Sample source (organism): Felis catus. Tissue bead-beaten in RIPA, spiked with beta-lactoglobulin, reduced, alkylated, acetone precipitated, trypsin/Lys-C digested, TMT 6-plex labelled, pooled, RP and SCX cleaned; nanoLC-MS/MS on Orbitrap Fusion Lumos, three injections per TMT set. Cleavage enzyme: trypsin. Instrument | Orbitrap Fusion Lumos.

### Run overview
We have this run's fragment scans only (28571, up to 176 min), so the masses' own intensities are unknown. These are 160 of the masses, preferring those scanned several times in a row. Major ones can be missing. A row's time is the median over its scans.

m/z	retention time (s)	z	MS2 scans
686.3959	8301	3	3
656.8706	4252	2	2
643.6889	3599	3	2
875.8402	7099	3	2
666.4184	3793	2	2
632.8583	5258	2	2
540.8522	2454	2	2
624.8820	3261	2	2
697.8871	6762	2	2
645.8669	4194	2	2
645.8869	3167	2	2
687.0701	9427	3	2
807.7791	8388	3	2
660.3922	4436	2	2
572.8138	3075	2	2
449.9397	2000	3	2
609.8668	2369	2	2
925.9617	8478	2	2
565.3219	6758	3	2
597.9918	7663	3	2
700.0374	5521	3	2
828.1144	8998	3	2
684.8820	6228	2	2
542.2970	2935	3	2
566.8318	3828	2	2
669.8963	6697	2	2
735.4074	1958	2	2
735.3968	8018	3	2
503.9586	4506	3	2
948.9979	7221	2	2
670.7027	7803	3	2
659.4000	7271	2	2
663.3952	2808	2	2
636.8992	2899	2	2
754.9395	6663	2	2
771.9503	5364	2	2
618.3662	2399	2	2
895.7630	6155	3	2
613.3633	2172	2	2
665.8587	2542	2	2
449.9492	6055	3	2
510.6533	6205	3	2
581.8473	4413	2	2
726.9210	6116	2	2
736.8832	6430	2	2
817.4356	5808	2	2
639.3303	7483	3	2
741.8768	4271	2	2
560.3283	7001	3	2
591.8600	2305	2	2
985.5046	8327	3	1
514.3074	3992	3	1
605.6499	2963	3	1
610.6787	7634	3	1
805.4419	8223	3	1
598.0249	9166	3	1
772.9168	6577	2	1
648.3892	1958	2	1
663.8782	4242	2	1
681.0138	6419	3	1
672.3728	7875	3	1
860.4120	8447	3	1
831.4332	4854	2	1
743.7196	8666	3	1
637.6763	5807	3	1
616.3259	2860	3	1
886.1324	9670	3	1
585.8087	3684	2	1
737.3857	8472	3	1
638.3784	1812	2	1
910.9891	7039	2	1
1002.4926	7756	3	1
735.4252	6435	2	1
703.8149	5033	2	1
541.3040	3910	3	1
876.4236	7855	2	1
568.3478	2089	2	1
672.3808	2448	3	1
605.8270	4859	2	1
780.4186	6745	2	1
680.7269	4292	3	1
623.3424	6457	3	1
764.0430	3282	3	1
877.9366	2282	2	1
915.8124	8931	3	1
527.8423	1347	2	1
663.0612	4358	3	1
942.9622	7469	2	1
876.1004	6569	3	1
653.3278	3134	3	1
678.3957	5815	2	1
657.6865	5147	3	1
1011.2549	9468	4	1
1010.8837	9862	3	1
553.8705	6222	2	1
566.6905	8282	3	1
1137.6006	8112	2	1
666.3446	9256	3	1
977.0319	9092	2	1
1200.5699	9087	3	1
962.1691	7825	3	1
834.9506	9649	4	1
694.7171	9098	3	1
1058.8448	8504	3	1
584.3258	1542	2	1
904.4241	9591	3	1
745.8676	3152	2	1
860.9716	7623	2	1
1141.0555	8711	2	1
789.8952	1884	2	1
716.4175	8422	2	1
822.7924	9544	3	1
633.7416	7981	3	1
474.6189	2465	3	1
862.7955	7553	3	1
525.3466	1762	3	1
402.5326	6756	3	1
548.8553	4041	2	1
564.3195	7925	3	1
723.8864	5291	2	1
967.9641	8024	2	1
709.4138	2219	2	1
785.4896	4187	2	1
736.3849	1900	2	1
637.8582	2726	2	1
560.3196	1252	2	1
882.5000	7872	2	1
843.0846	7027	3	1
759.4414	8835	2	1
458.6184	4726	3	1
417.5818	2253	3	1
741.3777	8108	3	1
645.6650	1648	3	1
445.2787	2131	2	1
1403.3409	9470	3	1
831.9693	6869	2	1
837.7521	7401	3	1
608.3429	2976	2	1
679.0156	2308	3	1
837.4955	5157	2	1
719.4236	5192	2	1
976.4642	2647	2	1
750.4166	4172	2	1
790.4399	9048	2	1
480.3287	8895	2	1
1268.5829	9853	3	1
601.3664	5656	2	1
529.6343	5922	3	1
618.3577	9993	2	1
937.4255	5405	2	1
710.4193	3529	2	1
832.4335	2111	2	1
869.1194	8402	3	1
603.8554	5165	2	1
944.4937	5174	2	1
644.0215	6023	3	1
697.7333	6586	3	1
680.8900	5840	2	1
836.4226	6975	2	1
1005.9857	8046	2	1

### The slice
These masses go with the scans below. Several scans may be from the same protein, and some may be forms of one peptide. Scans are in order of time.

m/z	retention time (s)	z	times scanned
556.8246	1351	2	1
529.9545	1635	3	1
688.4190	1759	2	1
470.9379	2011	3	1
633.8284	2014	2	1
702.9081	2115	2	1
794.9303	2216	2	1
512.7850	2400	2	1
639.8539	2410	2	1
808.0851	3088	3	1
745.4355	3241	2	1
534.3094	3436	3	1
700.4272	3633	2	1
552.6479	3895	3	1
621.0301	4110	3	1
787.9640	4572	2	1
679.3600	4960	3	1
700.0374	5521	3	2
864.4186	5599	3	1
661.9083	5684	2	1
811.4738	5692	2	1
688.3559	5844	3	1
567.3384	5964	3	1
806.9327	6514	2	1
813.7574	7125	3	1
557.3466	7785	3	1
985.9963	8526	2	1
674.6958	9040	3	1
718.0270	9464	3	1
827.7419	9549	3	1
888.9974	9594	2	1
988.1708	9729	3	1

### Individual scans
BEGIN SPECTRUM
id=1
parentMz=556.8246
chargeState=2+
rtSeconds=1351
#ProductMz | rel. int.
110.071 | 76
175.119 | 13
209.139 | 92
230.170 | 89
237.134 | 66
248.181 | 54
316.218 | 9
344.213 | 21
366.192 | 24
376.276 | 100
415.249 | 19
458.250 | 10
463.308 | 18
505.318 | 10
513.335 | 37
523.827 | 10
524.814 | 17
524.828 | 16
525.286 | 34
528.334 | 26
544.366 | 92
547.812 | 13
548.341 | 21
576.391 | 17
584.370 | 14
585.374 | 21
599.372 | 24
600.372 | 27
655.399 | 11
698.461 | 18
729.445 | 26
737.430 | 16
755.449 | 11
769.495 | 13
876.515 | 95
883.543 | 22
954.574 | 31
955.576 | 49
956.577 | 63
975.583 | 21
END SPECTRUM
Matches: {"HVFGQPAK(+229.16)": "99%"}
From: Coronin (CORO1A, A0ABI7ZW80)
Fragment annotation: 110.071 -> H immonium | 209.139 -> a2 | 230.170 -> cleaved tag | 237.134 -> b2 | 366.192 -> b3-H2O | 376.276 -> y1 | 544.366 -> y3 | 655.399 -> y4-NH3 | 729.445 -> y5 | 876.515 -> y6 | 975.583 -> y7

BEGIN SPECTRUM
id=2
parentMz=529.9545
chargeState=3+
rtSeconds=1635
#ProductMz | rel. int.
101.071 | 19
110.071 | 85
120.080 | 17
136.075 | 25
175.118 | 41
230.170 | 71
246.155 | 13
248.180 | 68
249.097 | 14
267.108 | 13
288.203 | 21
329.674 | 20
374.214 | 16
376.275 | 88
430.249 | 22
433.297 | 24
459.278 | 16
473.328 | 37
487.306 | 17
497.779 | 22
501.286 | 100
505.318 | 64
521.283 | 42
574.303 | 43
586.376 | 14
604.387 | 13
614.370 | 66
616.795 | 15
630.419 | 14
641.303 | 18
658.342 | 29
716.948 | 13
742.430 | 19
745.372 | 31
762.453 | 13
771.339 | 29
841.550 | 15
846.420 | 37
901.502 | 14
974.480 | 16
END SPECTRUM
Matches: {"(+229.16)-AEAIQTSHFQAR": "99%"}
From: Focadhesin (FOCAD, A0ABI7XT34)
Fragment annotation: 101.071 -> Q immonium | 110.071 -> H immonium | 120.080 -> F immonium | 175.118 -> y1 | 230.170 -> cleaved tag | 246.155 -> y2 | 329.674 -> y5²⁺ | 374.214 -> y3 | 430.249 -> b2 | 501.286 -> b3 | 521.283 -> y4 | 586.376 -> a4 | 614.370 -> b4 | 658.342 -> y5 | 742.430 -> b5 | 745.372 -> y6 | 846.420 -> y7 | 974.480 -> y8

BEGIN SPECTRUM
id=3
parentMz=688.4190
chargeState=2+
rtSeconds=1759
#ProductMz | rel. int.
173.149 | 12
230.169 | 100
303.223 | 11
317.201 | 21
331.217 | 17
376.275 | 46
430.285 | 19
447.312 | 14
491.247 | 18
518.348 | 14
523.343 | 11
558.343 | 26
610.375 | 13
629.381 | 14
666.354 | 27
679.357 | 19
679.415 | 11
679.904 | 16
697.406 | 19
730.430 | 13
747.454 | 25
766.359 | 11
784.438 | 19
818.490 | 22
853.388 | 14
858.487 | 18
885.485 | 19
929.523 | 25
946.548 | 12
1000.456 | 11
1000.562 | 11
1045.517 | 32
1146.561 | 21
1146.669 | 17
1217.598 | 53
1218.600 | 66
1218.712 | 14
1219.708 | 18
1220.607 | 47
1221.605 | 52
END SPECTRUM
Matches: {"(+229.16)-SLQATQAAK(+229.16)": "99%"}
From: Plasmalemma vesicle associated protein (PLVAP, A0ABI8A7S7)
Fragment annotation: 230.169 -> cleaved tag | 317.201 -> b1 | 376.275 -> y1 | 430.285 -> b2 | 447.312 -> y2 | 518.348 -> y3 | 558.343 -> b3 | 629.381 -> b4 | 679.415 -> precursor-H2O²⁺ | 679.904 -> precursor-NH3²⁺ | 730.430 -> b5 | 747.454 -> y5 | 818.490 -> y6 | 858.487 -> b6 | 929.523 -> b7 | 946.548 -> y7 | 1000.562 -> b8

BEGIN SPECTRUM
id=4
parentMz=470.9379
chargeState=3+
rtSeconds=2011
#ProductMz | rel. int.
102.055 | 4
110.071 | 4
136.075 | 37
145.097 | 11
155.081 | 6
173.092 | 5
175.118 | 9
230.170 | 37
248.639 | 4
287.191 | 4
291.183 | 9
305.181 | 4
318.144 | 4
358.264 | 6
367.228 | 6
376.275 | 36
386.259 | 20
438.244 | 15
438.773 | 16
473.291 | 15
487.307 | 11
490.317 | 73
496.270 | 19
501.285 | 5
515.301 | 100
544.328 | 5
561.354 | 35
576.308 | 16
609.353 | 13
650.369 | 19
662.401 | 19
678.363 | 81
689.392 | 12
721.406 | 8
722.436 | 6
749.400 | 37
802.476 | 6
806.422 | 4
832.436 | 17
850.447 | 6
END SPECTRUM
Matches: {"(+229.16)-GVEYATANK(+229.16)": "99%"}
From: Thrombospondin 1 (THBS1, A0ABI7YQD1)
Fragment annotation: 102.055 -> E immonium | 136.075 -> Y immonium | 145.097 -> internal-AT-CO | 155.081 -> internal-AT-H2O | 173.092 -> internal-AT | 230.170 -> cleaved tag | 287.191 -> b1 | 358.264 -> a2 | 376.275 -> y1 | 386.259 -> b2 | 473.291 -> y2-NH3 | 487.307 -> a3 | 490.317 -> y2 | 515.301 -> b3 | 544.328 -> y3-NH3 | 561.354 -> y3 | 650.369 -> a4 | 662.401 -> y4 | 678.363 -> b4 | 721.406 -> a5 | 749.400 -> b5 | 832.436 -> b6-H2O | 850.447 -> b6

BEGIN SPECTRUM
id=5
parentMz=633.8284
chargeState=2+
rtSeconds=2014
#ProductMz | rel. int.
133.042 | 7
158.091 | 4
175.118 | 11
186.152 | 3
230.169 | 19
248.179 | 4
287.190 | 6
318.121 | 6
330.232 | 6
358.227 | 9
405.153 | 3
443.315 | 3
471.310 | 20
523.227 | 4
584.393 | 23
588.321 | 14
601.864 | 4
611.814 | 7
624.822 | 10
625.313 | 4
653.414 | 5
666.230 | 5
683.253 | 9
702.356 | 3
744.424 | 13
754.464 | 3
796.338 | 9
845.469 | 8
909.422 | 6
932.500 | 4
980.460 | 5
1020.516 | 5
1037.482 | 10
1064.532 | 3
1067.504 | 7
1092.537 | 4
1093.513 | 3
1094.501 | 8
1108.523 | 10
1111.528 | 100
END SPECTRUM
Matches: {"(+229.16)-GALIC(+57.02)TSC(+57.02)R": "99%"}
From: Coronin (CORO1A, A0ABI7ZW80)
Fragment annotation: 133.042 -> C(cam) immonium | 158.091 -> y1-NH3 | 175.118 -> y1 | 230.169 -> cleaved tag | 287.190 -> b1 | 318.121 -> y2-NH3 | 330.232 -> a2 | 358.227 -> b2 | 405.153 -> y3-NH3 | 443.315 -> a3 | 471.310 -> b3 | 523.227 -> y4 | 584.393 -> b4 | 624.822 -> precursor-H2O²⁺ | 625.313 -> precursor-NH3²⁺ | 666.230 -> y5-NH3 | 683.253 -> y5 | 744.424 -> b5 | 796.338 -> y6 | 845.469 -> b6 | 909.422 -> y7 | 932.500 -> b7 | 980.460 -> y8 | 1064.532 -> a8 | 1092.537 -> b8

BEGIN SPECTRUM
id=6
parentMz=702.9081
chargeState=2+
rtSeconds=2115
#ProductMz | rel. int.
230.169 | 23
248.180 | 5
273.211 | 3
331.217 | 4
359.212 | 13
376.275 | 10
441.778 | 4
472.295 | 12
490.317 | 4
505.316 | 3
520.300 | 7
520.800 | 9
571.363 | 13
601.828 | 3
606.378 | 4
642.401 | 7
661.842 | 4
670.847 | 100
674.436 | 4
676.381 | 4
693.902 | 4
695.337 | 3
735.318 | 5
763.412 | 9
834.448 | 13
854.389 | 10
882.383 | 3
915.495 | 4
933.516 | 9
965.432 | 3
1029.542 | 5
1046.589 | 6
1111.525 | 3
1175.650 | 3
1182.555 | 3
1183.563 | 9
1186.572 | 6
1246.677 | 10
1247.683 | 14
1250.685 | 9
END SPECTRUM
Matches: {"(+229.16)-ELVASGENK(+229.16)": "99%"}
From: glutaminase (GLS, A0ABI7ZHV7)
Fragment annotation: 230.169 -> cleaved tag | 331.217 -> a1 | 359.212 -> b1 | 376.275 -> y1 | 472.295 -> b2 | 490.317 -> y2 | 571.363 -> b3 | 642.401 -> b4 | 676.381 -> y4 | 693.902 -> precursor-H2O²⁺ | 763.412 -> y5 | 834.448 -> y6 | 915.495 -> b7 | 933.516 -> y7 | 1029.542 -> b8

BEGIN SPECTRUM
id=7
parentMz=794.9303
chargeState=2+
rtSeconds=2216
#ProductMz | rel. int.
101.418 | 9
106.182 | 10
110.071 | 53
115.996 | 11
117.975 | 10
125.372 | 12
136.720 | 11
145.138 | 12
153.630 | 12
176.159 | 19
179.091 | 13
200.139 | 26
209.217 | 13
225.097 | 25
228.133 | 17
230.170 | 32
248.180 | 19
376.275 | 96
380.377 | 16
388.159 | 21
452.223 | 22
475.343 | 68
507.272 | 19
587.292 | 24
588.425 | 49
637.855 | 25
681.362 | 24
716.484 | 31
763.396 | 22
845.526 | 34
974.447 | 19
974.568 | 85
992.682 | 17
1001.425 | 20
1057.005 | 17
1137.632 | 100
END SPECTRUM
Matches: {"NISHYEEQLVK(+229.16)": "99%"}
From: cAMP-dependent protein kinase type II-alpha regulatory subunit (PRKAR2A, A0ABI8AAM4)
Fragment annotation: 110.071 -> H immonium | 200.139 -> a2 | 225.097 -> internal-SH | 228.133 -> b2 | 230.170 -> cleaved tag | 376.275 -> y1 | 388.159 -> internal-SHY | 452.223 -> b4 | 475.343 -> y2 | 588.425 -> y3 | 637.855 -> y8²⁺ | 681.362 -> y9²⁺ | 716.484 -> y4 | 845.526 -> y5 | 974.568 -> y6 | 1001.425 -> b8 | 1137.632 -> y7

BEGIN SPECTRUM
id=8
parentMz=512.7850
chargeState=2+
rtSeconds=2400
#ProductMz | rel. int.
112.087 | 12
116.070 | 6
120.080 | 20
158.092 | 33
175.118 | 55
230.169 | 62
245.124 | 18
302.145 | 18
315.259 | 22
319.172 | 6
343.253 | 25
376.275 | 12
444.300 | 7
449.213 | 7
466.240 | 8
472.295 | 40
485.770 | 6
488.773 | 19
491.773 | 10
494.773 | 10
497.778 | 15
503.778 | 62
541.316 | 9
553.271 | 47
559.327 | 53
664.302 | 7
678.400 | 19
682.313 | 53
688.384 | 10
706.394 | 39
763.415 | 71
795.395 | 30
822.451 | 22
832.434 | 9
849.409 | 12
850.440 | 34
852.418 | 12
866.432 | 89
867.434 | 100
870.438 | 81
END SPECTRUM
Matches: {"(+229.16)-IESFGSR": "99%"}
From: Peptidyl-prolyl cis-trans isomerase (PPIF, A0ABI7Z3F0)
Fragment annotation: 112.087 -> R-NH3 immonium | 120.080 -> F immonium | 158.092 -> y1-NH3 | 175.118 -> y1 | 230.169 -> cleaved tag | 245.124 -> y2-NH3 | 302.145 -> y3-NH3 | 315.259 -> a1 | 319.172 -> y3 | 343.253 -> b1 | 444.300 -> a2 | 449.213 -> y4-NH3 | 466.240 -> y4 | 472.295 -> b2 | 503.778 -> precursor-H2O²⁺ | 541.316 -> b3-H2O | 553.271 -> y5 | 559.327 -> b3 | 664.302 -> y6-H2O | 678.400 -> a4 | 682.313 -> y6 | 688.384 -> b4-H2O | 706.394 -> b4 | 763.415 -> b5 | 822.451 -> a6 | 832.434 -> b6-H2O | 850.440 -> b6

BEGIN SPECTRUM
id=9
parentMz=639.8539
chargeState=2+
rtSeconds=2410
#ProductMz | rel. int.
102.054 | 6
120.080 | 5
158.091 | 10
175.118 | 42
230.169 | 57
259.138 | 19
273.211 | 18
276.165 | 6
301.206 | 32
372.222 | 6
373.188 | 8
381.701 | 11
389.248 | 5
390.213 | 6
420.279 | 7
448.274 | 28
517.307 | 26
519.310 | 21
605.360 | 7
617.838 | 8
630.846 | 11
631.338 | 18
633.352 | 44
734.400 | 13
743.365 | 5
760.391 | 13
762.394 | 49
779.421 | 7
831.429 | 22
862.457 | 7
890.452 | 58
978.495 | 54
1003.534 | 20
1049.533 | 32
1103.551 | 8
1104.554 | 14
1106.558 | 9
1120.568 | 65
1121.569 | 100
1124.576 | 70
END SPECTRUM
Matches: {"(+229.16)-AFANEQLTR": "99%"}
From: Coiled-coil-helix-coiled-coil-helix domain containing 3 (CHCHD3, A0ABI7WKS1)
Fragment annotation: 102.054 -> E immonium | 120.080 -> F immonium | 158.091 -> y1-NH3 | 175.118 -> y1 | 230.169 -> cleaved tag | 259.138 -> y2-NH3 | 273.211 -> a1 | 276.165 -> y2 | 301.206 -> b1 | 372.222 -> y3-NH3 | 389.248 -> y3 | 420.279 -> a2 | 448.274 -> b2 | 517.307 -> y4 | 519.310 -> b3 | 605.360 -> a4 | 630.846 -> precursor-H2O²⁺ | 631.338 -> precursor-NH3²⁺ | 633.352 -> b4 | 734.400 -> a5 | 743.365 -> y6-NH3 | 760.391 -> y6 | 762.394 -> b5 | 831.429 -> y7 | 862.457 -> a6 | 890.452 -> b6 | 978.495 -> y8 | 1003.534 -> b7

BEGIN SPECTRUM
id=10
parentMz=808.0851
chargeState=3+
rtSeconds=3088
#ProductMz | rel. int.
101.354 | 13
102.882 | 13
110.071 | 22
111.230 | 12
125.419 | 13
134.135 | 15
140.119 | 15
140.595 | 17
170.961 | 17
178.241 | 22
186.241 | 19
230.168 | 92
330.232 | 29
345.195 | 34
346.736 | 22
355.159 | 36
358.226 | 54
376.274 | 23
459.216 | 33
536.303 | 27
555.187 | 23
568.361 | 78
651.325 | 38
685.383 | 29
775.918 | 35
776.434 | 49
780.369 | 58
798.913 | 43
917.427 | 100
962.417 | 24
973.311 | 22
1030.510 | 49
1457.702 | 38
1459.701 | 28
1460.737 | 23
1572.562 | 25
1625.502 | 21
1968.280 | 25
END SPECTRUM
Matches: no reliable match

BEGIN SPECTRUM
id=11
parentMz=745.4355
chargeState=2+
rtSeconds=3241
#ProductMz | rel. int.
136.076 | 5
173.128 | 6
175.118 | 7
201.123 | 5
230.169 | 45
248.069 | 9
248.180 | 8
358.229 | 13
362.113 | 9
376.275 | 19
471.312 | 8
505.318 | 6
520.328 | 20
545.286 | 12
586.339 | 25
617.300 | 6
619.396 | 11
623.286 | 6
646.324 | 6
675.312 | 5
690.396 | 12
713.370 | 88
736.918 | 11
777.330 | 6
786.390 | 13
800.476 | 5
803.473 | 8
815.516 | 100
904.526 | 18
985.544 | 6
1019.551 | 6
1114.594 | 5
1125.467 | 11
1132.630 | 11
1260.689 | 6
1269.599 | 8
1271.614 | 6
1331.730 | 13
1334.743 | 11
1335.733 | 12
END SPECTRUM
Matches: {"(+229.16)-QLDTLGQEK(+229.16)": "99%"}
From: Keratin, type II cytoskeletal 8 (KRT8, A0ABI8AMH6) (or a close relative)
Fragment annotation: 230.169 -> cleaved tag | 358.229 -> b1 | 376.275 -> y1 | 471.312 -> b2 | 505.318 -> y2 | 586.339 -> b3 | 690.396 -> y4 | 736.918 -> precursor-NH3²⁺ | 800.476 -> b5 | 803.473 -> y5 | 904.526 -> y6 | 985.544 -> b7 | 1019.551 -> y7 | 1114.594 -> b8 | 1132.630 -> y8
Likely co-fragmented peptide: (+229.16)-NGGSPGSPLIGQYC(+57.02)GSSNPR/3 at m/z 745.37, with 175.118 -> y1 | 545.286 -> b4 | 617.300 -> y6 | 777.330 -> y7 | 786.390 -> b7 | 1125.467 -> y10

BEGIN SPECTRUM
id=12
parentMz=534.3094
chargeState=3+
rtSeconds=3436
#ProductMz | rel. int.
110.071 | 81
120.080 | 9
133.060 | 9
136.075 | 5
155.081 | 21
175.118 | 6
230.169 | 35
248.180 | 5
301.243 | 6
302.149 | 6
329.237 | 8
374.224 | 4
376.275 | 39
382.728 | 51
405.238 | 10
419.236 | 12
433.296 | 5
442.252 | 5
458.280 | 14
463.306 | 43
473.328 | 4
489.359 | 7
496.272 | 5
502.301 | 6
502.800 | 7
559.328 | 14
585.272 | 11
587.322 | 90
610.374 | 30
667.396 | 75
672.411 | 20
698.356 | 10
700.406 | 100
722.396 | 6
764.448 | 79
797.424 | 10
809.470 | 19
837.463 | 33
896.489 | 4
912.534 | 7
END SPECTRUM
Matches: {"(+229.16)-VEELHPGFSK(+229.16)": "99%"}
From: Regulator of microtubule dynamics protein 2 (RMDN2, A0ABI7XHQ4)
Fragment annotation: 110.071 -> H immonium | 120.080 -> F immonium | 155.081 -> internal-PG | 230.169 -> cleaved tag | 301.243 -> a1 | 302.149 -> internal-PGF | 329.237 -> b1 | 376.275 -> y1 | 382.728 -> y5²⁺ | 419.236 -> b5²⁺ | 442.252 -> y6-H2O²⁺ | 458.280 -> b2 | 463.306 -> y2 | 496.272 -> b7²⁺ | 559.328 -> a3 | 587.322 -> b3 | 610.374 -> y3 | 667.396 -> y4 | 672.411 -> a4 | 700.406 -> b4 | 764.448 -> y5 | 809.470 -> a5 | 837.463 -> b5

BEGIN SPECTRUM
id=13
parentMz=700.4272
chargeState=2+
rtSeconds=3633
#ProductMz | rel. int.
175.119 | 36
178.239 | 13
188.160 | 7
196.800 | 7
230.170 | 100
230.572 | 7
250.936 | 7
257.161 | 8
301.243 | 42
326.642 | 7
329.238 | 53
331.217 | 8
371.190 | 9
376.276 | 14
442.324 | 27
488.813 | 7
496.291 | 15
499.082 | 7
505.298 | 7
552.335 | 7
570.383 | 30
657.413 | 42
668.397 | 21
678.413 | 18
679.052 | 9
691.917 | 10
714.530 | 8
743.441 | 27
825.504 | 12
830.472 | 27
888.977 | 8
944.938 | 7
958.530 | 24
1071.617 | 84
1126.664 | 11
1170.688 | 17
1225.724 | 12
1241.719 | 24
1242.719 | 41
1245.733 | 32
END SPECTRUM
Matches: {"(+229.16)-VLQSPATTVVR": "99%"}
From: polyribonucleotide nucleotidyltransferase (PNPT1, A0ABI7VQZ0)
Fragment annotation: 175.119 -> y1 | 230.170 -> cleaved tag | 257.161 -> y2-NH3 | 301.243 -> a1 | 329.238 -> b1 | 371.190 -> internal-PATT | 442.324 -> b2 | 570.383 -> b3 | 657.413 -> b4 | 691.917 -> precursor-NH3²⁺ | 743.441 -> y7 | 825.504 -> b6 | 830.472 -> y8 | 958.530 -> y9 | 1071.617 -> y10 | 1126.664 -> b9 | 1225.724 -> b10

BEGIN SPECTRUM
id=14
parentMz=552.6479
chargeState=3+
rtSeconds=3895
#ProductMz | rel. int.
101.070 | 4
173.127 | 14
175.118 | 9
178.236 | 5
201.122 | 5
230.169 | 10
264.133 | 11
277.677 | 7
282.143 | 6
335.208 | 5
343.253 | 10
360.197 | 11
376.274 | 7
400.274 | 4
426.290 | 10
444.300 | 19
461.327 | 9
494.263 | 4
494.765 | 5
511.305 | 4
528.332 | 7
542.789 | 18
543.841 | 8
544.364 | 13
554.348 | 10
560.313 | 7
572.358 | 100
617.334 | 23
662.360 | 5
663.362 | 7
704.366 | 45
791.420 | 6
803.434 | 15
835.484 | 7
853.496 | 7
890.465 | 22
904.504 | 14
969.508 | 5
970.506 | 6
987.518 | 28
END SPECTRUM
Matches: {"(+229.16)-LTQPPSVSGSLGQR": "99%"}
From: Ig lambda variable (A0A291NH73)
Fragment annotation: 101.070 -> Q immonium | 173.127 -> internal-SL-CO | 175.118 -> y1 | 201.122 -> internal-SL | 230.169 -> cleaved tag | 264.133 -> internal-PPS-H2O | 282.143 -> internal-PPS | 343.253 -> b1 | 360.197 -> y3 | 426.290 -> b2-H2O | 444.300 -> b2 | 494.263 -> y10²⁺ | 494.765 -> y10²⁺ isotope | 542.789 -> y11²⁺ | 544.364 -> a3 | 554.348 -> b3-H2O | 560.313 -> y5 | 572.358 -> b3 | 617.334 -> y6 | 704.366 -> y7 | 803.434 -> y8 | 835.484 -> b6-H2O | 853.496 -> b6 | 890.465 -> y9 | 969.508 -> y10-H2O | 970.506 -> y10-H2O isotope | 987.518 -> y10

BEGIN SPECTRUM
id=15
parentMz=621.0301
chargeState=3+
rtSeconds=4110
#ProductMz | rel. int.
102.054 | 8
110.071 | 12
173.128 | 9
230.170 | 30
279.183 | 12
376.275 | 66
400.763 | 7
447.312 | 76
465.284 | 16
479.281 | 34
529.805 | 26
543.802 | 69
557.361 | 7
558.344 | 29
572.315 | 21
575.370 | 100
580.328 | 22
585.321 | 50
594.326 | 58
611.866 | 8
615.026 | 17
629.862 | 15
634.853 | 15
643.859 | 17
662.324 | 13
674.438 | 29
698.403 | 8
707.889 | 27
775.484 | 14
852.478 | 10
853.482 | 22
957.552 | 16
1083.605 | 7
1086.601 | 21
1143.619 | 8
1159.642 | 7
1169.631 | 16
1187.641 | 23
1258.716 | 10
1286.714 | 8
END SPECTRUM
Matches: {"(+229.16)-RLESLEETVQAK(+229.16)": "99%"}
From: Coronin (CORO1A, A0ABI7ZW80)
Fragment annotation: 102.054 -> E immonium | 230.170 -> cleaved tag | 376.275 -> y1 | 447.312 -> y2 | 479.281 -> b6²⁺ | 543.802 -> b7²⁺ | 557.361 -> y3-H2O | 558.344 -> y3-NH3 | 575.370 -> y3 | 585.321 -> b8-H2O²⁺ | 594.326 -> b8²⁺ | 615.026 -> precursor-H2O³⁺ | 634.853 -> b9-H2O²⁺ | 643.859 -> b9²⁺ | 674.438 -> y4 | 698.403 -> b4-NH3 | 707.889 -> b10²⁺ | 775.484 -> y5 | 957.552 -> b6 | 1086.601 -> b7 | 1159.642 -> a8 | 1169.631 -> b8-H2O | 1187.641 -> b8 | 1258.716 -> a9 | 1286.714 -> b9

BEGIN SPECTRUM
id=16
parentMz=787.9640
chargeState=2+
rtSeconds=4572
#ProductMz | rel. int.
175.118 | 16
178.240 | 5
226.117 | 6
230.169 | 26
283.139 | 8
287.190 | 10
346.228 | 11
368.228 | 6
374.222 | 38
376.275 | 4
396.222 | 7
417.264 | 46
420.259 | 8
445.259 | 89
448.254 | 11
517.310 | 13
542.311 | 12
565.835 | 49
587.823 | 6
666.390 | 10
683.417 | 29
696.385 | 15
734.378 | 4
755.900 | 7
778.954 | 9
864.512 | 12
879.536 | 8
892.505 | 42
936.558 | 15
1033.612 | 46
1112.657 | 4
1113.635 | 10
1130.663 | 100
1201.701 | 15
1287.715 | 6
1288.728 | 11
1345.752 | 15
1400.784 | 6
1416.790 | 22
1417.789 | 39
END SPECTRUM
Matches: {"(+229.16)-GSAPPGPVPQGLIR": "99%"}
From: Glutathione-dependent dehydroascorbate reductase (GSTO1, A0ABI7VZB1)
Fragment annotation: 175.118 -> y1 | 226.117 -> internal-PQ | 230.169 -> cleaved tag | 283.139 -> internal-PQG | 287.190 -> b1 | 346.228 -> a2 | 374.222 -> b2 | 396.222 -> internal-PQGL | 417.264 -> a3 | 445.259 -> b3 | 448.254 -> internal-PPGPV | 517.310 -> y10²⁺ | 542.311 -> b4 | 565.835 -> y11²⁺ | 666.390 -> y6-NH3 | 683.417 -> y6 | 696.385 -> b6 | 778.954 -> precursor-H2O²⁺ | 864.512 -> a8 | 879.536 -> y8 | 892.505 -> b8 | 936.558 -> y9 | 1033.612 -> y10 | 1113.635 -> y11-NH3 | 1130.663 -> y11 | 1201.701 -> y12 | 1287.715 -> b12 | 1288.728 -> y13

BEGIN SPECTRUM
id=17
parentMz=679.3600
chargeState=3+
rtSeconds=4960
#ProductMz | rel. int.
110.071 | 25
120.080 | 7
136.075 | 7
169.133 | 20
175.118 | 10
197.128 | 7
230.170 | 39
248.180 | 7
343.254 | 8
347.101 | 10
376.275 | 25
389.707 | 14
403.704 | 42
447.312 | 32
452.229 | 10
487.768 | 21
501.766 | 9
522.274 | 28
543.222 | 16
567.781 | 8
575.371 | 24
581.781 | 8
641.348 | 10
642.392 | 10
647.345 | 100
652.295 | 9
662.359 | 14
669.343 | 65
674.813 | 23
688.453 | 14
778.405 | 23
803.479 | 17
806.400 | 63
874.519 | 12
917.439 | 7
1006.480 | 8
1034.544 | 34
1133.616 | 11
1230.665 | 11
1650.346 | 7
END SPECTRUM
Matches: {"(+229.16)-YEFHPVC(+57.02)ADLQAK(+229.16)": "99%"}
From: Coiled-coil-helix-coiled-coil-helix domain containing 3 (CHCHD3, A0ABI7WKS1)
Fragment annotation: 110.071 -> H immonium | 120.080 -> F immonium | 136.075 -> Y immonium | 169.133 -> internal-PV-CO | 197.128 -> internal-PV | 230.170 -> cleaved tag | 347.101 -> internal-C(+57.02)AD | 376.275 -> y1 | 403.704 -> b4²⁺ | 447.312 -> y2 | 452.229 -> b5²⁺ | 501.766 -> b6²⁺ | 522.274 -> b2 | 543.222 -> internal-PVC(+57.02)AD | 575.371 -> y3 | 581.781 -> b7²⁺ | 641.348 -> a3 | 669.343 -> b3 | 674.813 -> b9²⁺ | 688.453 -> y4 | 778.405 -> a4 | 803.479 -> y5 | 806.400 -> b4 | 874.519 -> y6 | 1034.544 -> y7 | 1133.616 -> y8 | 1230.665 -> y9

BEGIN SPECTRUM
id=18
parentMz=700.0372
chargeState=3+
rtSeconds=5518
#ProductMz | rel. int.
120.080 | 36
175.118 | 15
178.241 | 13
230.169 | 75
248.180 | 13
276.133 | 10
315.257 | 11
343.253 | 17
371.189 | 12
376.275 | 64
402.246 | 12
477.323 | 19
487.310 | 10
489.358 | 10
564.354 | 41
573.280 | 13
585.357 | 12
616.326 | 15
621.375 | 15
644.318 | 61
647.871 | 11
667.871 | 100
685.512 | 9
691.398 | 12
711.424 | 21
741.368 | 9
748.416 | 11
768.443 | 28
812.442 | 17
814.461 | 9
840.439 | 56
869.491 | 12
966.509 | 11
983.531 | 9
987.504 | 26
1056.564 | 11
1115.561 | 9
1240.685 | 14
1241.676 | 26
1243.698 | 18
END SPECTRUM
Matches: {"(+229.16)-NDNAPVFQNTGFSTK(+229.16)": "99%"}
From: Cadherin domain-containing protein (CDHR2, A0ABI7ZII5)
Fragment annotation: 120.080 -> F immonium | 230.169 -> cleaved tag | 276.133 -> internal-FQ | 376.275 -> y1 | 477.323 -> y2 | 564.354 -> y3 | 573.280 -> b3 | 616.326 -> a4 | 644.318 -> b4 | 711.424 -> y4 | 741.368 -> b5 | 768.443 -> y5 | 812.442 -> a6 | 840.439 -> b6 | 869.491 -> y6 | 966.509 -> y7-NH3 | 983.531 -> y7 | 987.504 -> b7 | 1115.561 -> b8

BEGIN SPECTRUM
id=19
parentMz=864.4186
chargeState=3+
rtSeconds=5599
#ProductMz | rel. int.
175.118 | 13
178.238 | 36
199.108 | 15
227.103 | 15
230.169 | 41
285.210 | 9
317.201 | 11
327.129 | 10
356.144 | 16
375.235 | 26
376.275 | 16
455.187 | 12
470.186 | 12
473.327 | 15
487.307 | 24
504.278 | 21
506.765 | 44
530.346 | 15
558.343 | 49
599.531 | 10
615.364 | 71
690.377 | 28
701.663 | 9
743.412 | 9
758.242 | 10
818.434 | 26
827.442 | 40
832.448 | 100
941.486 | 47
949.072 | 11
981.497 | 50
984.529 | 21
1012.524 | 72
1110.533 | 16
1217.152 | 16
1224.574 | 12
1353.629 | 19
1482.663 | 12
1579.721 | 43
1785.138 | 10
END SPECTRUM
Matches: {"(+229.16)-SLGAGPDNAPEENEYQSVESIR": "99%"}
From: Caspase recruitment domain-containing protein (MAVS, A0ABI8AKZ1)
Fragment annotation: 175.118 -> y1 | 199.108 -> internal-PE-CO | 227.103 -> internal-PE | 230.169 -> cleaved tag | 317.201 -> b1 | 327.129 -> internal-PDN | 356.144 -> internal-PEE | 375.235 -> y3 | 470.186 -> internal-PEEN | 487.307 -> b3 | 504.278 -> y4 | 530.346 -> a4 | 558.343 -> b4 | 615.364 -> b5 | 690.377 -> y6 | 818.434 -> y7 | 827.442 -> b7 | 941.486 -> b8 | 981.497 -> y8 | 984.529 -> a9 | 1012.524 -> b9 | 1110.533 -> y9 | 1224.574 -> y10 | 1353.629 -> y11 | 1482.663 -> y12 | 1579.721 -> y13

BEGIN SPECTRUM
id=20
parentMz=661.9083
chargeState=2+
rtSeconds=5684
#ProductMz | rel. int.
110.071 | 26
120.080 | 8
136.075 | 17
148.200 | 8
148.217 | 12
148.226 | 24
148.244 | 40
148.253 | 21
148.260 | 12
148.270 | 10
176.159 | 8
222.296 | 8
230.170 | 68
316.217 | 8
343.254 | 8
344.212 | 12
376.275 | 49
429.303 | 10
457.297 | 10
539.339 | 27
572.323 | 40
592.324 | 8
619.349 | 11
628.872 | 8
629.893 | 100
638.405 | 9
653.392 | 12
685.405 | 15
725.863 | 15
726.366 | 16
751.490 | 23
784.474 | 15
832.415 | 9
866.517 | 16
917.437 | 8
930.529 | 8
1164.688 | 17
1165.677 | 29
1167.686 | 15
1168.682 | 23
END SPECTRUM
Matches: {"(+229.16)-NIDLVYK(+229.16)": "99%"}
From: Dynein light intermediate chain (DYNC1LI1, A0ABI7WZB2)
Fragment annotation: 136.075 -> Y immonium | 230.170 -> cleaved tag | 316.217 -> a1 | 344.212 -> b1 | 376.275 -> y1 | 429.303 -> a2 | 457.297 -> b2 | 539.339 -> y2 | 572.323 -> b3 | 638.405 -> y3 | 653.392 -> precursor-NH3²⁺ | 685.405 -> b4 | 751.490 -> y4 | 784.474 -> b5 | 866.517 -> y5

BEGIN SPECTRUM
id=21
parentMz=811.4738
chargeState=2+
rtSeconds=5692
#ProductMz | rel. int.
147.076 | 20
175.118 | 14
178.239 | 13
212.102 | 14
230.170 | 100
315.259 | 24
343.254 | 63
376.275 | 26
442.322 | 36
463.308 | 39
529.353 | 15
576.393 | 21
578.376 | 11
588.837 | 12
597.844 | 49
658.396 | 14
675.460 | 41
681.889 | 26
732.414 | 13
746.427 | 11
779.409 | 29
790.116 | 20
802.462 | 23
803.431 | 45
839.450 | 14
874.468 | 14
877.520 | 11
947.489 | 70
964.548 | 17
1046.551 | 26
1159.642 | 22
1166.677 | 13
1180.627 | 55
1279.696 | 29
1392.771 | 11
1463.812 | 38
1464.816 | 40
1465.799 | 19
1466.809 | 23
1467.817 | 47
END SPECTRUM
Matches: {"(+229.16)-LVSESSDVLSK(+229.16)": "99%"}
From: Keratin, type II cytoskeletal 8 (KRT8, A0ABI8AMH6) (or a close relative)
Fragment annotation: 230.170 -> cleaved tag | 315.259 -> a1 | 343.254 -> b1 | 376.275 -> y1 | 442.322 -> b2 | 463.308 -> y2 | 529.353 -> b3 | 576.393 -> y3 | 658.396 -> b4 | 675.460 -> y4 | 802.462 -> precursor-H2O²⁺ | 877.520 -> y6 | 947.489 -> b7 | 964.548 -> y7 | 1046.551 -> b8 | 1159.642 -> b9 | 1180.627 -> y9 | 1279.696 -> y10

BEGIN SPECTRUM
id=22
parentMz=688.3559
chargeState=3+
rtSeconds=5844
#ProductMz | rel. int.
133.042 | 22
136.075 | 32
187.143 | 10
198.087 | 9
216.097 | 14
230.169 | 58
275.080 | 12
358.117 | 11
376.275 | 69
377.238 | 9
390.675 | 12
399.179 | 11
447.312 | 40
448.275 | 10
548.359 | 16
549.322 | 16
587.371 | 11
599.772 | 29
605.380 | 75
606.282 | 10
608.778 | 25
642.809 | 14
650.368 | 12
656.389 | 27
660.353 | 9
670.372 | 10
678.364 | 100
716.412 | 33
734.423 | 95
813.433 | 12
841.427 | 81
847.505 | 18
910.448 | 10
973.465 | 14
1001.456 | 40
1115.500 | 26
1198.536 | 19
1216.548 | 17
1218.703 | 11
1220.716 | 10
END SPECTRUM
Matches: {"(+229.16)-FATEYC(+57.02)NTIEGTAK(+229.16)": "99%"}
From: Dynamin-1-like protein (A0ABI7Y544)
Fragment annotation: 133.042 -> C(cam) immonium | 136.075 -> Y immonium | 198.087 -> internal-NT-H2O | 216.097 -> internal-NT | 230.169 -> cleaved tag | 275.080 -> internal-C(+57.02)N | 376.275 -> y1 | 377.238 -> b1 | 447.312 -> y2 | 448.275 -> b2 | 548.359 -> y3 | 549.322 -> b3 | 587.371 -> y4-H2O | 605.380 -> y4 | 650.368 -> a4 | 660.353 -> b4-H2O | 678.364 -> b4 | 716.412 -> y5-H2O | 734.423 -> y5 | 813.433 -> a5 | 841.427 -> b5 | 847.505 -> y6 | 973.465 -> a6 | 1001.456 -> b6 | 1115.500 -> b7 | 1198.536 -> b8-H2O | 1216.548 -> b8

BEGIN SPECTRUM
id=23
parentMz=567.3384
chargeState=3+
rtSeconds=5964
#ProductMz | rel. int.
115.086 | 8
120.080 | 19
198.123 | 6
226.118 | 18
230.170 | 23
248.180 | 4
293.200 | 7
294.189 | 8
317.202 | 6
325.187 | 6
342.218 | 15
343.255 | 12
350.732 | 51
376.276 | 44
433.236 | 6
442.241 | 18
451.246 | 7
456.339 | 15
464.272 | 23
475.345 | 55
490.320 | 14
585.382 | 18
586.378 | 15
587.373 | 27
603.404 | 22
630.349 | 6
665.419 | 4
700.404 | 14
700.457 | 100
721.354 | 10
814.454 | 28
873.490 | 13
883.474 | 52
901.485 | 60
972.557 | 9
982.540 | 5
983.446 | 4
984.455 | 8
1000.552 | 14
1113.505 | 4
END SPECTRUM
Matches: {"(+229.16)-ILEDNSVPQVK(+229.16)": "99%"}
From: Pyruvate dehydrogenase E1 component subunit beta (PDHB, A0ABI7YSZ8)
Fragment annotation: 198.123 -> internal-PQ-CO | 226.118 -> internal-PQ | 230.170 -> cleaved tag | 325.187 -> internal-VPQ | 342.218 -> y4-NH3²⁺ | 343.255 -> b1 | 350.732 -> y4²⁺ | 376.276 -> y1 | 456.339 -> b2 | 475.345 -> y2 | 585.382 -> b3 | 586.378 -> y3-NH3 | 603.404 -> y3 | 700.404 -> b4 | 700.457 -> y4 | 814.454 -> b5 | 873.490 -> a6 | 883.474 -> b6-H2O | 901.485 -> b6 | 972.557 -> a7 | 982.540 -> b7-H2O | 1000.552 -> b7

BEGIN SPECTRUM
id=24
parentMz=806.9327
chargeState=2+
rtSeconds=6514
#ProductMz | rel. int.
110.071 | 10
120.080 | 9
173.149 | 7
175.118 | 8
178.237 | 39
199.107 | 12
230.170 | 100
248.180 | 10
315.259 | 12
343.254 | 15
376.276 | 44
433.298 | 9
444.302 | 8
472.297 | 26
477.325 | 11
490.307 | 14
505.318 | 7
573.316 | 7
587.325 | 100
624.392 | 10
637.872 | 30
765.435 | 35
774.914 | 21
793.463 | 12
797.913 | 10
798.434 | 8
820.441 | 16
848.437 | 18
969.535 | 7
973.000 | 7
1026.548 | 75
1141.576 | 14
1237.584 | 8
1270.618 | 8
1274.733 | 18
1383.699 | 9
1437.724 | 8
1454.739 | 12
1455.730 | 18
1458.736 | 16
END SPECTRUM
Matches: {"(+229.16)-LEN(+0.98)GGFPYEK(+229.16)": "99%"}
From: Migration and invasion enhancer 1 (MIEN1, A0ABI7Z7D0)
Fragment annotation: 120.080 -> F immonium | 230.170 -> cleaved tag | 315.259 -> a1 | 343.254 -> b1 | 376.276 -> y1 | 444.302 -> a2 | 472.297 -> b2 | 505.318 -> y2 | 587.325 -> b3 | 765.435 -> y4 | 820.441 -> a6 | 848.437 -> b6 | 1026.548 -> y7 | 1141.576 -> y8 | 1237.584 -> b9 | 1270.618 -> y9

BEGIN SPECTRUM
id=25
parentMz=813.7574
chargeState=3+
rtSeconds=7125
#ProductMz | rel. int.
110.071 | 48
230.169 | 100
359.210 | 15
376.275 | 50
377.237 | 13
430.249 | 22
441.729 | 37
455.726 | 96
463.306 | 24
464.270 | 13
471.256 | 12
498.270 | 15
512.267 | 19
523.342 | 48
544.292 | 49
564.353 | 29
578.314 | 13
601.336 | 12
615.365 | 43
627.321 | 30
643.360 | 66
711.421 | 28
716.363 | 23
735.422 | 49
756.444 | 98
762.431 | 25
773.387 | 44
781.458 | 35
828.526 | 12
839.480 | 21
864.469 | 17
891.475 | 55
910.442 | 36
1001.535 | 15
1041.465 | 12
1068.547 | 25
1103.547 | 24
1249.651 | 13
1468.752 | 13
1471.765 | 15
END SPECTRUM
Matches: unidentified

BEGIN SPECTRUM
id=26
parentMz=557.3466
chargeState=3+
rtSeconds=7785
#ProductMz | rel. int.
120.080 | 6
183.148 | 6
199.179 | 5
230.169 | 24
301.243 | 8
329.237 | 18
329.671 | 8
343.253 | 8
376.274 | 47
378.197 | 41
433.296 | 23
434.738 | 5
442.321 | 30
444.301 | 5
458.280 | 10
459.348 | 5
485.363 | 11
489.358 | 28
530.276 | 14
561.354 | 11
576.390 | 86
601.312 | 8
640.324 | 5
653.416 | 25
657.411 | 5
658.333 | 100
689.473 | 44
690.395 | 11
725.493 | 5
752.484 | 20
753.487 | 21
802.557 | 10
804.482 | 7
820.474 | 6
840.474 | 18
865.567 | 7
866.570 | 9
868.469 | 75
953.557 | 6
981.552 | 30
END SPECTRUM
Matches: {"(+229.16)-GQDAGPLLISLK(+229.16)": "99%"}
From: Coronin (CORO1A, A0ABI7ZW80)
Fragment annotation: 230.169 -> cleaved tag | 376.274 -> y1 | 489.358 -> y2 | 530.276 -> b3 | 576.390 -> y3 | 601.312 -> b4 | 640.324 -> b5-H2O | 658.333 -> b5 | 689.473 -> y4 | 802.557 -> y5 | 840.474 -> a7 | 868.469 -> b7 | 953.557 -> a8 | 981.552 -> b8
Likely co-fragmented peptide: (+229.16)-IVPNVLLEQGK(+229.16)/3 at m/z 556.69, with 433.296 -> y2 | 442.321 -> b2 | 561.354 -> y3 | 653.416 -> b4 | 690.395 -> y4 | 752.484 -> b5 | 865.567 -> b6

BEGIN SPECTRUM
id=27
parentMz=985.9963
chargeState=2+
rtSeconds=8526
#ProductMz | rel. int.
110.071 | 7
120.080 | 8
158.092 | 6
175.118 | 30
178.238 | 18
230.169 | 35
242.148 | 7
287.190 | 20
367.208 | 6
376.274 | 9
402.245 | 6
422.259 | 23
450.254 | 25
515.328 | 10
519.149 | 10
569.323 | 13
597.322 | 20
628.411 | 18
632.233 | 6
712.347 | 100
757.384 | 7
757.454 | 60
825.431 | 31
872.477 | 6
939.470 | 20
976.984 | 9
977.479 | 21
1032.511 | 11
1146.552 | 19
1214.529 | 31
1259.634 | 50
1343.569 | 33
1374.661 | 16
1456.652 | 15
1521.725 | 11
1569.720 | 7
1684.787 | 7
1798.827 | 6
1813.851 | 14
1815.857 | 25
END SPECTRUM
Matches: {"(+229.16)-GYFDINC(+57.02)DEILQVR": "99%"}
From: Cathelicidin antimicrobial peptide C-terminal domain-containing protein (CAMP, A0ABI8AQL2)
Fragment annotation: 120.080 -> F immonium | 158.092 -> y1-NH3 | 175.118 -> y1 | 230.169 -> cleaved tag | 242.148 -> internal-LQ | 287.190 -> b1 | 402.245 -> y3 | 422.259 -> a2 | 450.254 -> b2 | 515.328 -> y4 | 519.149 -> internal-NC(+57.02)DE | 569.323 -> a3 | 597.322 -> b3 | 628.411 -> y5 | 712.347 -> b4 | 757.454 -> y6 | 825.431 -> b5 | 872.477 -> y7 | 939.470 -> b6 | 976.984 -> precursor-H2O²⁺ | 977.479 -> precursor-NH3²⁺ | 1032.511 -> y8 | 1146.552 -> y9 | 1214.529 -> b8 | 1259.634 -> y10 | 1343.569 -> b9 | 1374.661 -> y11 | 1456.652 -> b10 | 1521.725 -> y12 | 1684.787 -> y13

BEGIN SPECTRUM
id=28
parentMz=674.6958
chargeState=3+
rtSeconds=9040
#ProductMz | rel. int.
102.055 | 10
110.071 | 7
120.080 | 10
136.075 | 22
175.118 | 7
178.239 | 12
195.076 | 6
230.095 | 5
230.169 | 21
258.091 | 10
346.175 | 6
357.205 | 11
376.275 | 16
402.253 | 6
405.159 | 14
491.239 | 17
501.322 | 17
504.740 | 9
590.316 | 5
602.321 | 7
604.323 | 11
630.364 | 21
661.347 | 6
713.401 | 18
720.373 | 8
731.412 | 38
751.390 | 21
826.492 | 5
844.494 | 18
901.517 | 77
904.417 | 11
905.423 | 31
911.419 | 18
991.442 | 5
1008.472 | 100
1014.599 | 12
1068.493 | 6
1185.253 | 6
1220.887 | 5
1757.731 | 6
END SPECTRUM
Matches: {"(+229.16)-TAVETLGIPC(+57.02)FLGGMAR": "99%"}
From: 2-hydroxyacyl-CoA lyase 2 (ILVBL, A0ABI7ZW44)
Fragment annotation: 102.055 -> E immonium | 120.080 -> F immonium | 175.118 -> y1 | 230.095 -> internal-PC(+57.02)-CO | 230.169 -> cleaved tag | 258.091 -> internal-PC(+57.02) | 402.253 -> b2 | 405.159 -> internal-PC(+57.02)F | 491.239 -> y5 | 501.322 -> b3 | 504.740 -> y9²⁺ | 604.323 -> y6 | 630.364 -> b4 | 713.401 -> b5-H2O | 731.412 -> b5 | 751.390 -> y7 | 826.492 -> b6-H2O | 844.494 -> b6 | 901.517 -> b7 | 911.419 -> y8 | 991.442 -> y9-NH3 | 1008.472 -> y9 | 1014.599 -> b8

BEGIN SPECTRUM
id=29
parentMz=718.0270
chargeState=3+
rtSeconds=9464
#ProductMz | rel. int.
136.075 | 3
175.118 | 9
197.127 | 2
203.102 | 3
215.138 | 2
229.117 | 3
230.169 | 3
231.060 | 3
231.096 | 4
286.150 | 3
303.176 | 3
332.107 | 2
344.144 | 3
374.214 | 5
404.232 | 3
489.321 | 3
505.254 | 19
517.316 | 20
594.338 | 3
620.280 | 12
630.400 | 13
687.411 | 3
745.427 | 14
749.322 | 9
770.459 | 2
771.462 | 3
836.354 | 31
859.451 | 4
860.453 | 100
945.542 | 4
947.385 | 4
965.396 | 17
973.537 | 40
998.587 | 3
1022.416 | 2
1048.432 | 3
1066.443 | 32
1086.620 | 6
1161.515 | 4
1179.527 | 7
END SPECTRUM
Matches: {"(+229.16)-SSLLDDLLTESEDMAQR": "99%"}
From: Dynamin-1-like protein (A0ABI7Y544)
Fragment annotation: 175.118 -> y1 | 197.127 -> internal-LT-H2O | 203.102 -> internal-TE-CO | 215.138 -> internal-LT | 229.117 -> internal-LD | 230.169 -> cleaved tag | 231.060 -> internal-DD | 231.096 -> internal-TE | 286.150 -> y2-NH3 | 303.176 -> y2 | 332.107 -> internal-SED | 344.144 -> internal-LDD | 374.214 -> y3 | 404.232 -> b2 | 489.321 -> a3 | 505.254 -> y4 | 517.316 -> b3 | 620.280 -> y5 | 630.400 -> b4 | 745.427 -> b5 | 749.322 -> y6 | 836.354 -> y7 | 860.453 -> b6 | 945.542 -> a7 | 947.385 -> y8-H2O | 965.396 -> y8 | 973.537 -> b7 | 1048.432 -> y9-H2O | 1066.443 -> y9 | 1086.620 -> b8 | 1161.515 -> y10-H2O | 1179.527 -> y10

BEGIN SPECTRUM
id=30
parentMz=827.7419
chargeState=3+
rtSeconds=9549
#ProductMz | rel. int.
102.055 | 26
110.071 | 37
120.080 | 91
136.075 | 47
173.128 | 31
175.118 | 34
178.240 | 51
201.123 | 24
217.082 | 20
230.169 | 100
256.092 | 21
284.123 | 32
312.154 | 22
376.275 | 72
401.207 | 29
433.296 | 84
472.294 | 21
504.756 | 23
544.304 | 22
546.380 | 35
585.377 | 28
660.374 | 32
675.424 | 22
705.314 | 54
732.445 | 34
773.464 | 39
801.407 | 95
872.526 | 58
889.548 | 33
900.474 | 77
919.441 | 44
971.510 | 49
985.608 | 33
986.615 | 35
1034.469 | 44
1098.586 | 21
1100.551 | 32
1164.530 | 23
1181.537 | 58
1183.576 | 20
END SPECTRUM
Matches: {"(+229.16)-WQQEVAETVFDTINAETDR": "99%"}
From: G protein-coupled receptor kinase (GRK2, A0ABI7YKR1)
Fragment annotation: 102.055 -> E immonium | 120.080 -> F immonium | 175.118 -> y1 | 230.169 -> cleaved tag | 544.304 -> b2 | 705.314 -> y6 | 801.407 -> b4 | 900.474 -> b5 | 919.441 -> y8 | 971.510 -> b6 | 1034.469 -> y9 | 1100.551 -> b7 | 1181.537 -> y10

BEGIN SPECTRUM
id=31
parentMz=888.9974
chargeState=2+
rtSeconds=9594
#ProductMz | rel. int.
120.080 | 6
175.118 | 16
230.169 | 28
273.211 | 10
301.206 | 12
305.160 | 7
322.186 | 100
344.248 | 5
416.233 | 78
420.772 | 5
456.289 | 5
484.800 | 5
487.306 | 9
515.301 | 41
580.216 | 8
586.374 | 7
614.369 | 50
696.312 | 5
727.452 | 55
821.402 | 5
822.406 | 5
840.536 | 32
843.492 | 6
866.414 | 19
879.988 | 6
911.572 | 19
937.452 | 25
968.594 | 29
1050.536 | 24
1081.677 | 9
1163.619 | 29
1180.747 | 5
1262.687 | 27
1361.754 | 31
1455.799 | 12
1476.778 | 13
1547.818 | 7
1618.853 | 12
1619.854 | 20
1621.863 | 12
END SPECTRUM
Matches: {"(+229.16)-ADVVLLAGIVC(+57.02)DFR": "99%"}
From: 2-hydroxyacyl-CoA lyase 2 (ILVBL, A0ABI7ZW44)
Fragment annotation: 120.080 -> F immonium | 175.118 -> y1 | 230.169 -> cleaved tag | 273.211 -> a1 | 301.206 -> b1 | 305.160 -> y2-NH3 | 322.186 -> y2 | 416.233 -> b2 | 487.306 -> a3 | 515.301 -> b3 | 580.216 -> y4-NH3 | 586.374 -> a4 | 614.369 -> b4 | 696.312 -> y5 | 727.452 -> b5 | 840.536 -> b6 | 866.414 -> y7 | 879.988 -> precursor-H2O²⁺ | 911.572 -> b7 | 937.452 -> y8 | 968.594 -> b8 | 1050.536 -> y9 | 1081.677 -> b9 | 1163.619 -> y10 | 1180.747 -> b10 | 1262.687 -> y11 | 1361.754 -> y12 | 1455.799 -> b12 | 1476.778 -> y13

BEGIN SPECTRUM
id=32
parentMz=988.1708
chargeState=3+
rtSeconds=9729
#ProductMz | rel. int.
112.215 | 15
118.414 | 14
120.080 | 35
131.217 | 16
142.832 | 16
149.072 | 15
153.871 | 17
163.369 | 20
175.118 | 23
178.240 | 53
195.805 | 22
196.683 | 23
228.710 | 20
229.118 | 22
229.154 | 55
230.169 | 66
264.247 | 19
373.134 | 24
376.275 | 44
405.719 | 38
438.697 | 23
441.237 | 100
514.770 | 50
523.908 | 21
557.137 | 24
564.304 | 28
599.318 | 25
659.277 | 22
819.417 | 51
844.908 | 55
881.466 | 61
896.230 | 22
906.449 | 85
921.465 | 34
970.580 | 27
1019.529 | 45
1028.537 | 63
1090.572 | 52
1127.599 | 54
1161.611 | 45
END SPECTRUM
Matches: unidentified

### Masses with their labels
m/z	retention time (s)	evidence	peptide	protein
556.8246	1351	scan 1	HVFGQPAK(+229.16)	CORO1A
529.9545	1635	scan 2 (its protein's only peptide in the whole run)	(+229.16)-AEAIQTSHFQAR	FOCAD (rests on one peptide)
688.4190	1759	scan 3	(+229.16)-SLQATQAAK(+229.16)	PLVAP
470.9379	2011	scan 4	(+229.16)-GVEYATANK(+229.16)	THBS1
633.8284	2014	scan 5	(+229.16)-GALIC(+57.02)TSC(+57.02)R	CORO1A
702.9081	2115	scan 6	(+229.16)-ELVASGENK(+229.16)	GLS
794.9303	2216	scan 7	NISHYEEQLVK(+229.16)	PRKAR2A
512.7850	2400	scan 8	(+229.16)-IESFGSR	PPIF
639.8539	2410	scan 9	(+229.16)-AFANEQLTR	CHCHD3
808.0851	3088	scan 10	not assigned	-
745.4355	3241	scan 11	(+229.16)-QLDTLGQEK(+229.16)	KRT8 (or a close relative)
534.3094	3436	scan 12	(+229.16)-VEELHPGFSK(+229.16)	RMDN2
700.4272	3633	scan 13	(+229.16)-VLQSPATTVVR	PNPT1
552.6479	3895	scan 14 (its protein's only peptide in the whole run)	(+229.16)-LTQPPSVSGSLGQR	Ig lambda variable (A0A291NH73) (rests on one peptide)
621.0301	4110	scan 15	(+229.16)-RLESLEETVQAK(+229.16)	CORO1A
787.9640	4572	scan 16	(+229.16)-GSAPPGPVPQGLIR	GSTO1
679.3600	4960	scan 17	(+229.16)-YEFHPVC(+57.02)ADLQAK(+229.16)	CHCHD3
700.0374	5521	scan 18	(+229.16)-NDNAPVFQNTGFSTK(+229.16)	CDHR2
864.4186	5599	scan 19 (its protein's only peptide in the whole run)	(+229.16)-SLGAGPDNAPEENEYQSVESIR	MAVS (rests on one peptide)
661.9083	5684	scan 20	(+229.16)-NIDLVYK(+229.16)	DYNC1LI1
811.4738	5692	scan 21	(+229.16)-LVSESSDVLSK(+229.16)	KRT8 (or a close relative)
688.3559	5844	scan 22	(+229.16)-FATEYC(+57.02)NTIEGTAK(+229.16)	Dynamin-1-like protein (A0ABI7Y544)
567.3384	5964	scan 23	(+229.16)-ILEDNSVPQVK(+229.16)	PDHB
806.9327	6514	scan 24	(+229.16)-LEN(+0.98)GGFPYEK(+229.16)	MIEN1
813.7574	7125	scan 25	not assigned	-
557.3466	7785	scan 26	(+229.16)-GQDAGPLLISLK(+229.16)	CORO1A
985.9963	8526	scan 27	(+229.16)-GYFDINC(+57.02)DEILQVR	CAMP
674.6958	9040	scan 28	(+229.16)-TAVETLGIPC(+57.02)FLGGMAR	ILVBL
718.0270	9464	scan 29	(+229.16)-SSLLDDLLTESEDMAQR	Dynamin-1-like protein (A0ABI7Y544)
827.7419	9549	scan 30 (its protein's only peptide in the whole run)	(+229.16)-WQQEVAETVFDTINAETDR	GRK2 (rests on one peptide)
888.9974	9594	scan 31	(+229.16)-ADVVLLAGIVC(+57.02)DFR	ILVBL
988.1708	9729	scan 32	not assigned	-

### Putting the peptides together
- Scans 1, 5, 15 and 26: 4 peptides of Coronin (CORO1A, A0ABI7ZW80). These scans cover residues 26-33, 201-209, 395-406 and 463-474 of its 474 residues.
- Scans 9 and 17: 2 peptides of Coiled-coil-helix-coiled-coil-helix domain containing 3 (CHCHD3, A0ABI7WKS1). These scans cover residues 96-104 and 182-194 of its 232 residues.
- Scans 11 and 21: 2 peptides of Keratin, type II cytoskeletal 8 (KRT8, A0ABI8AMH6). These scans cover residues 195-203 and 518-528 of its 528 residues.
- Scans 22 and 29: 2 peptides of Dynamin-1-like protein (A0ABI7Y544). These scans cover residues 392-405 and 745-761 of its 788 residues.
- Scans 28 and 31: 2 peptides of 2-hydroxyacyl-CoA lyase 2 (ILVBL, A0ABI7ZW44). These scans cover residues 337-353 and 375-388 of its 662 residues.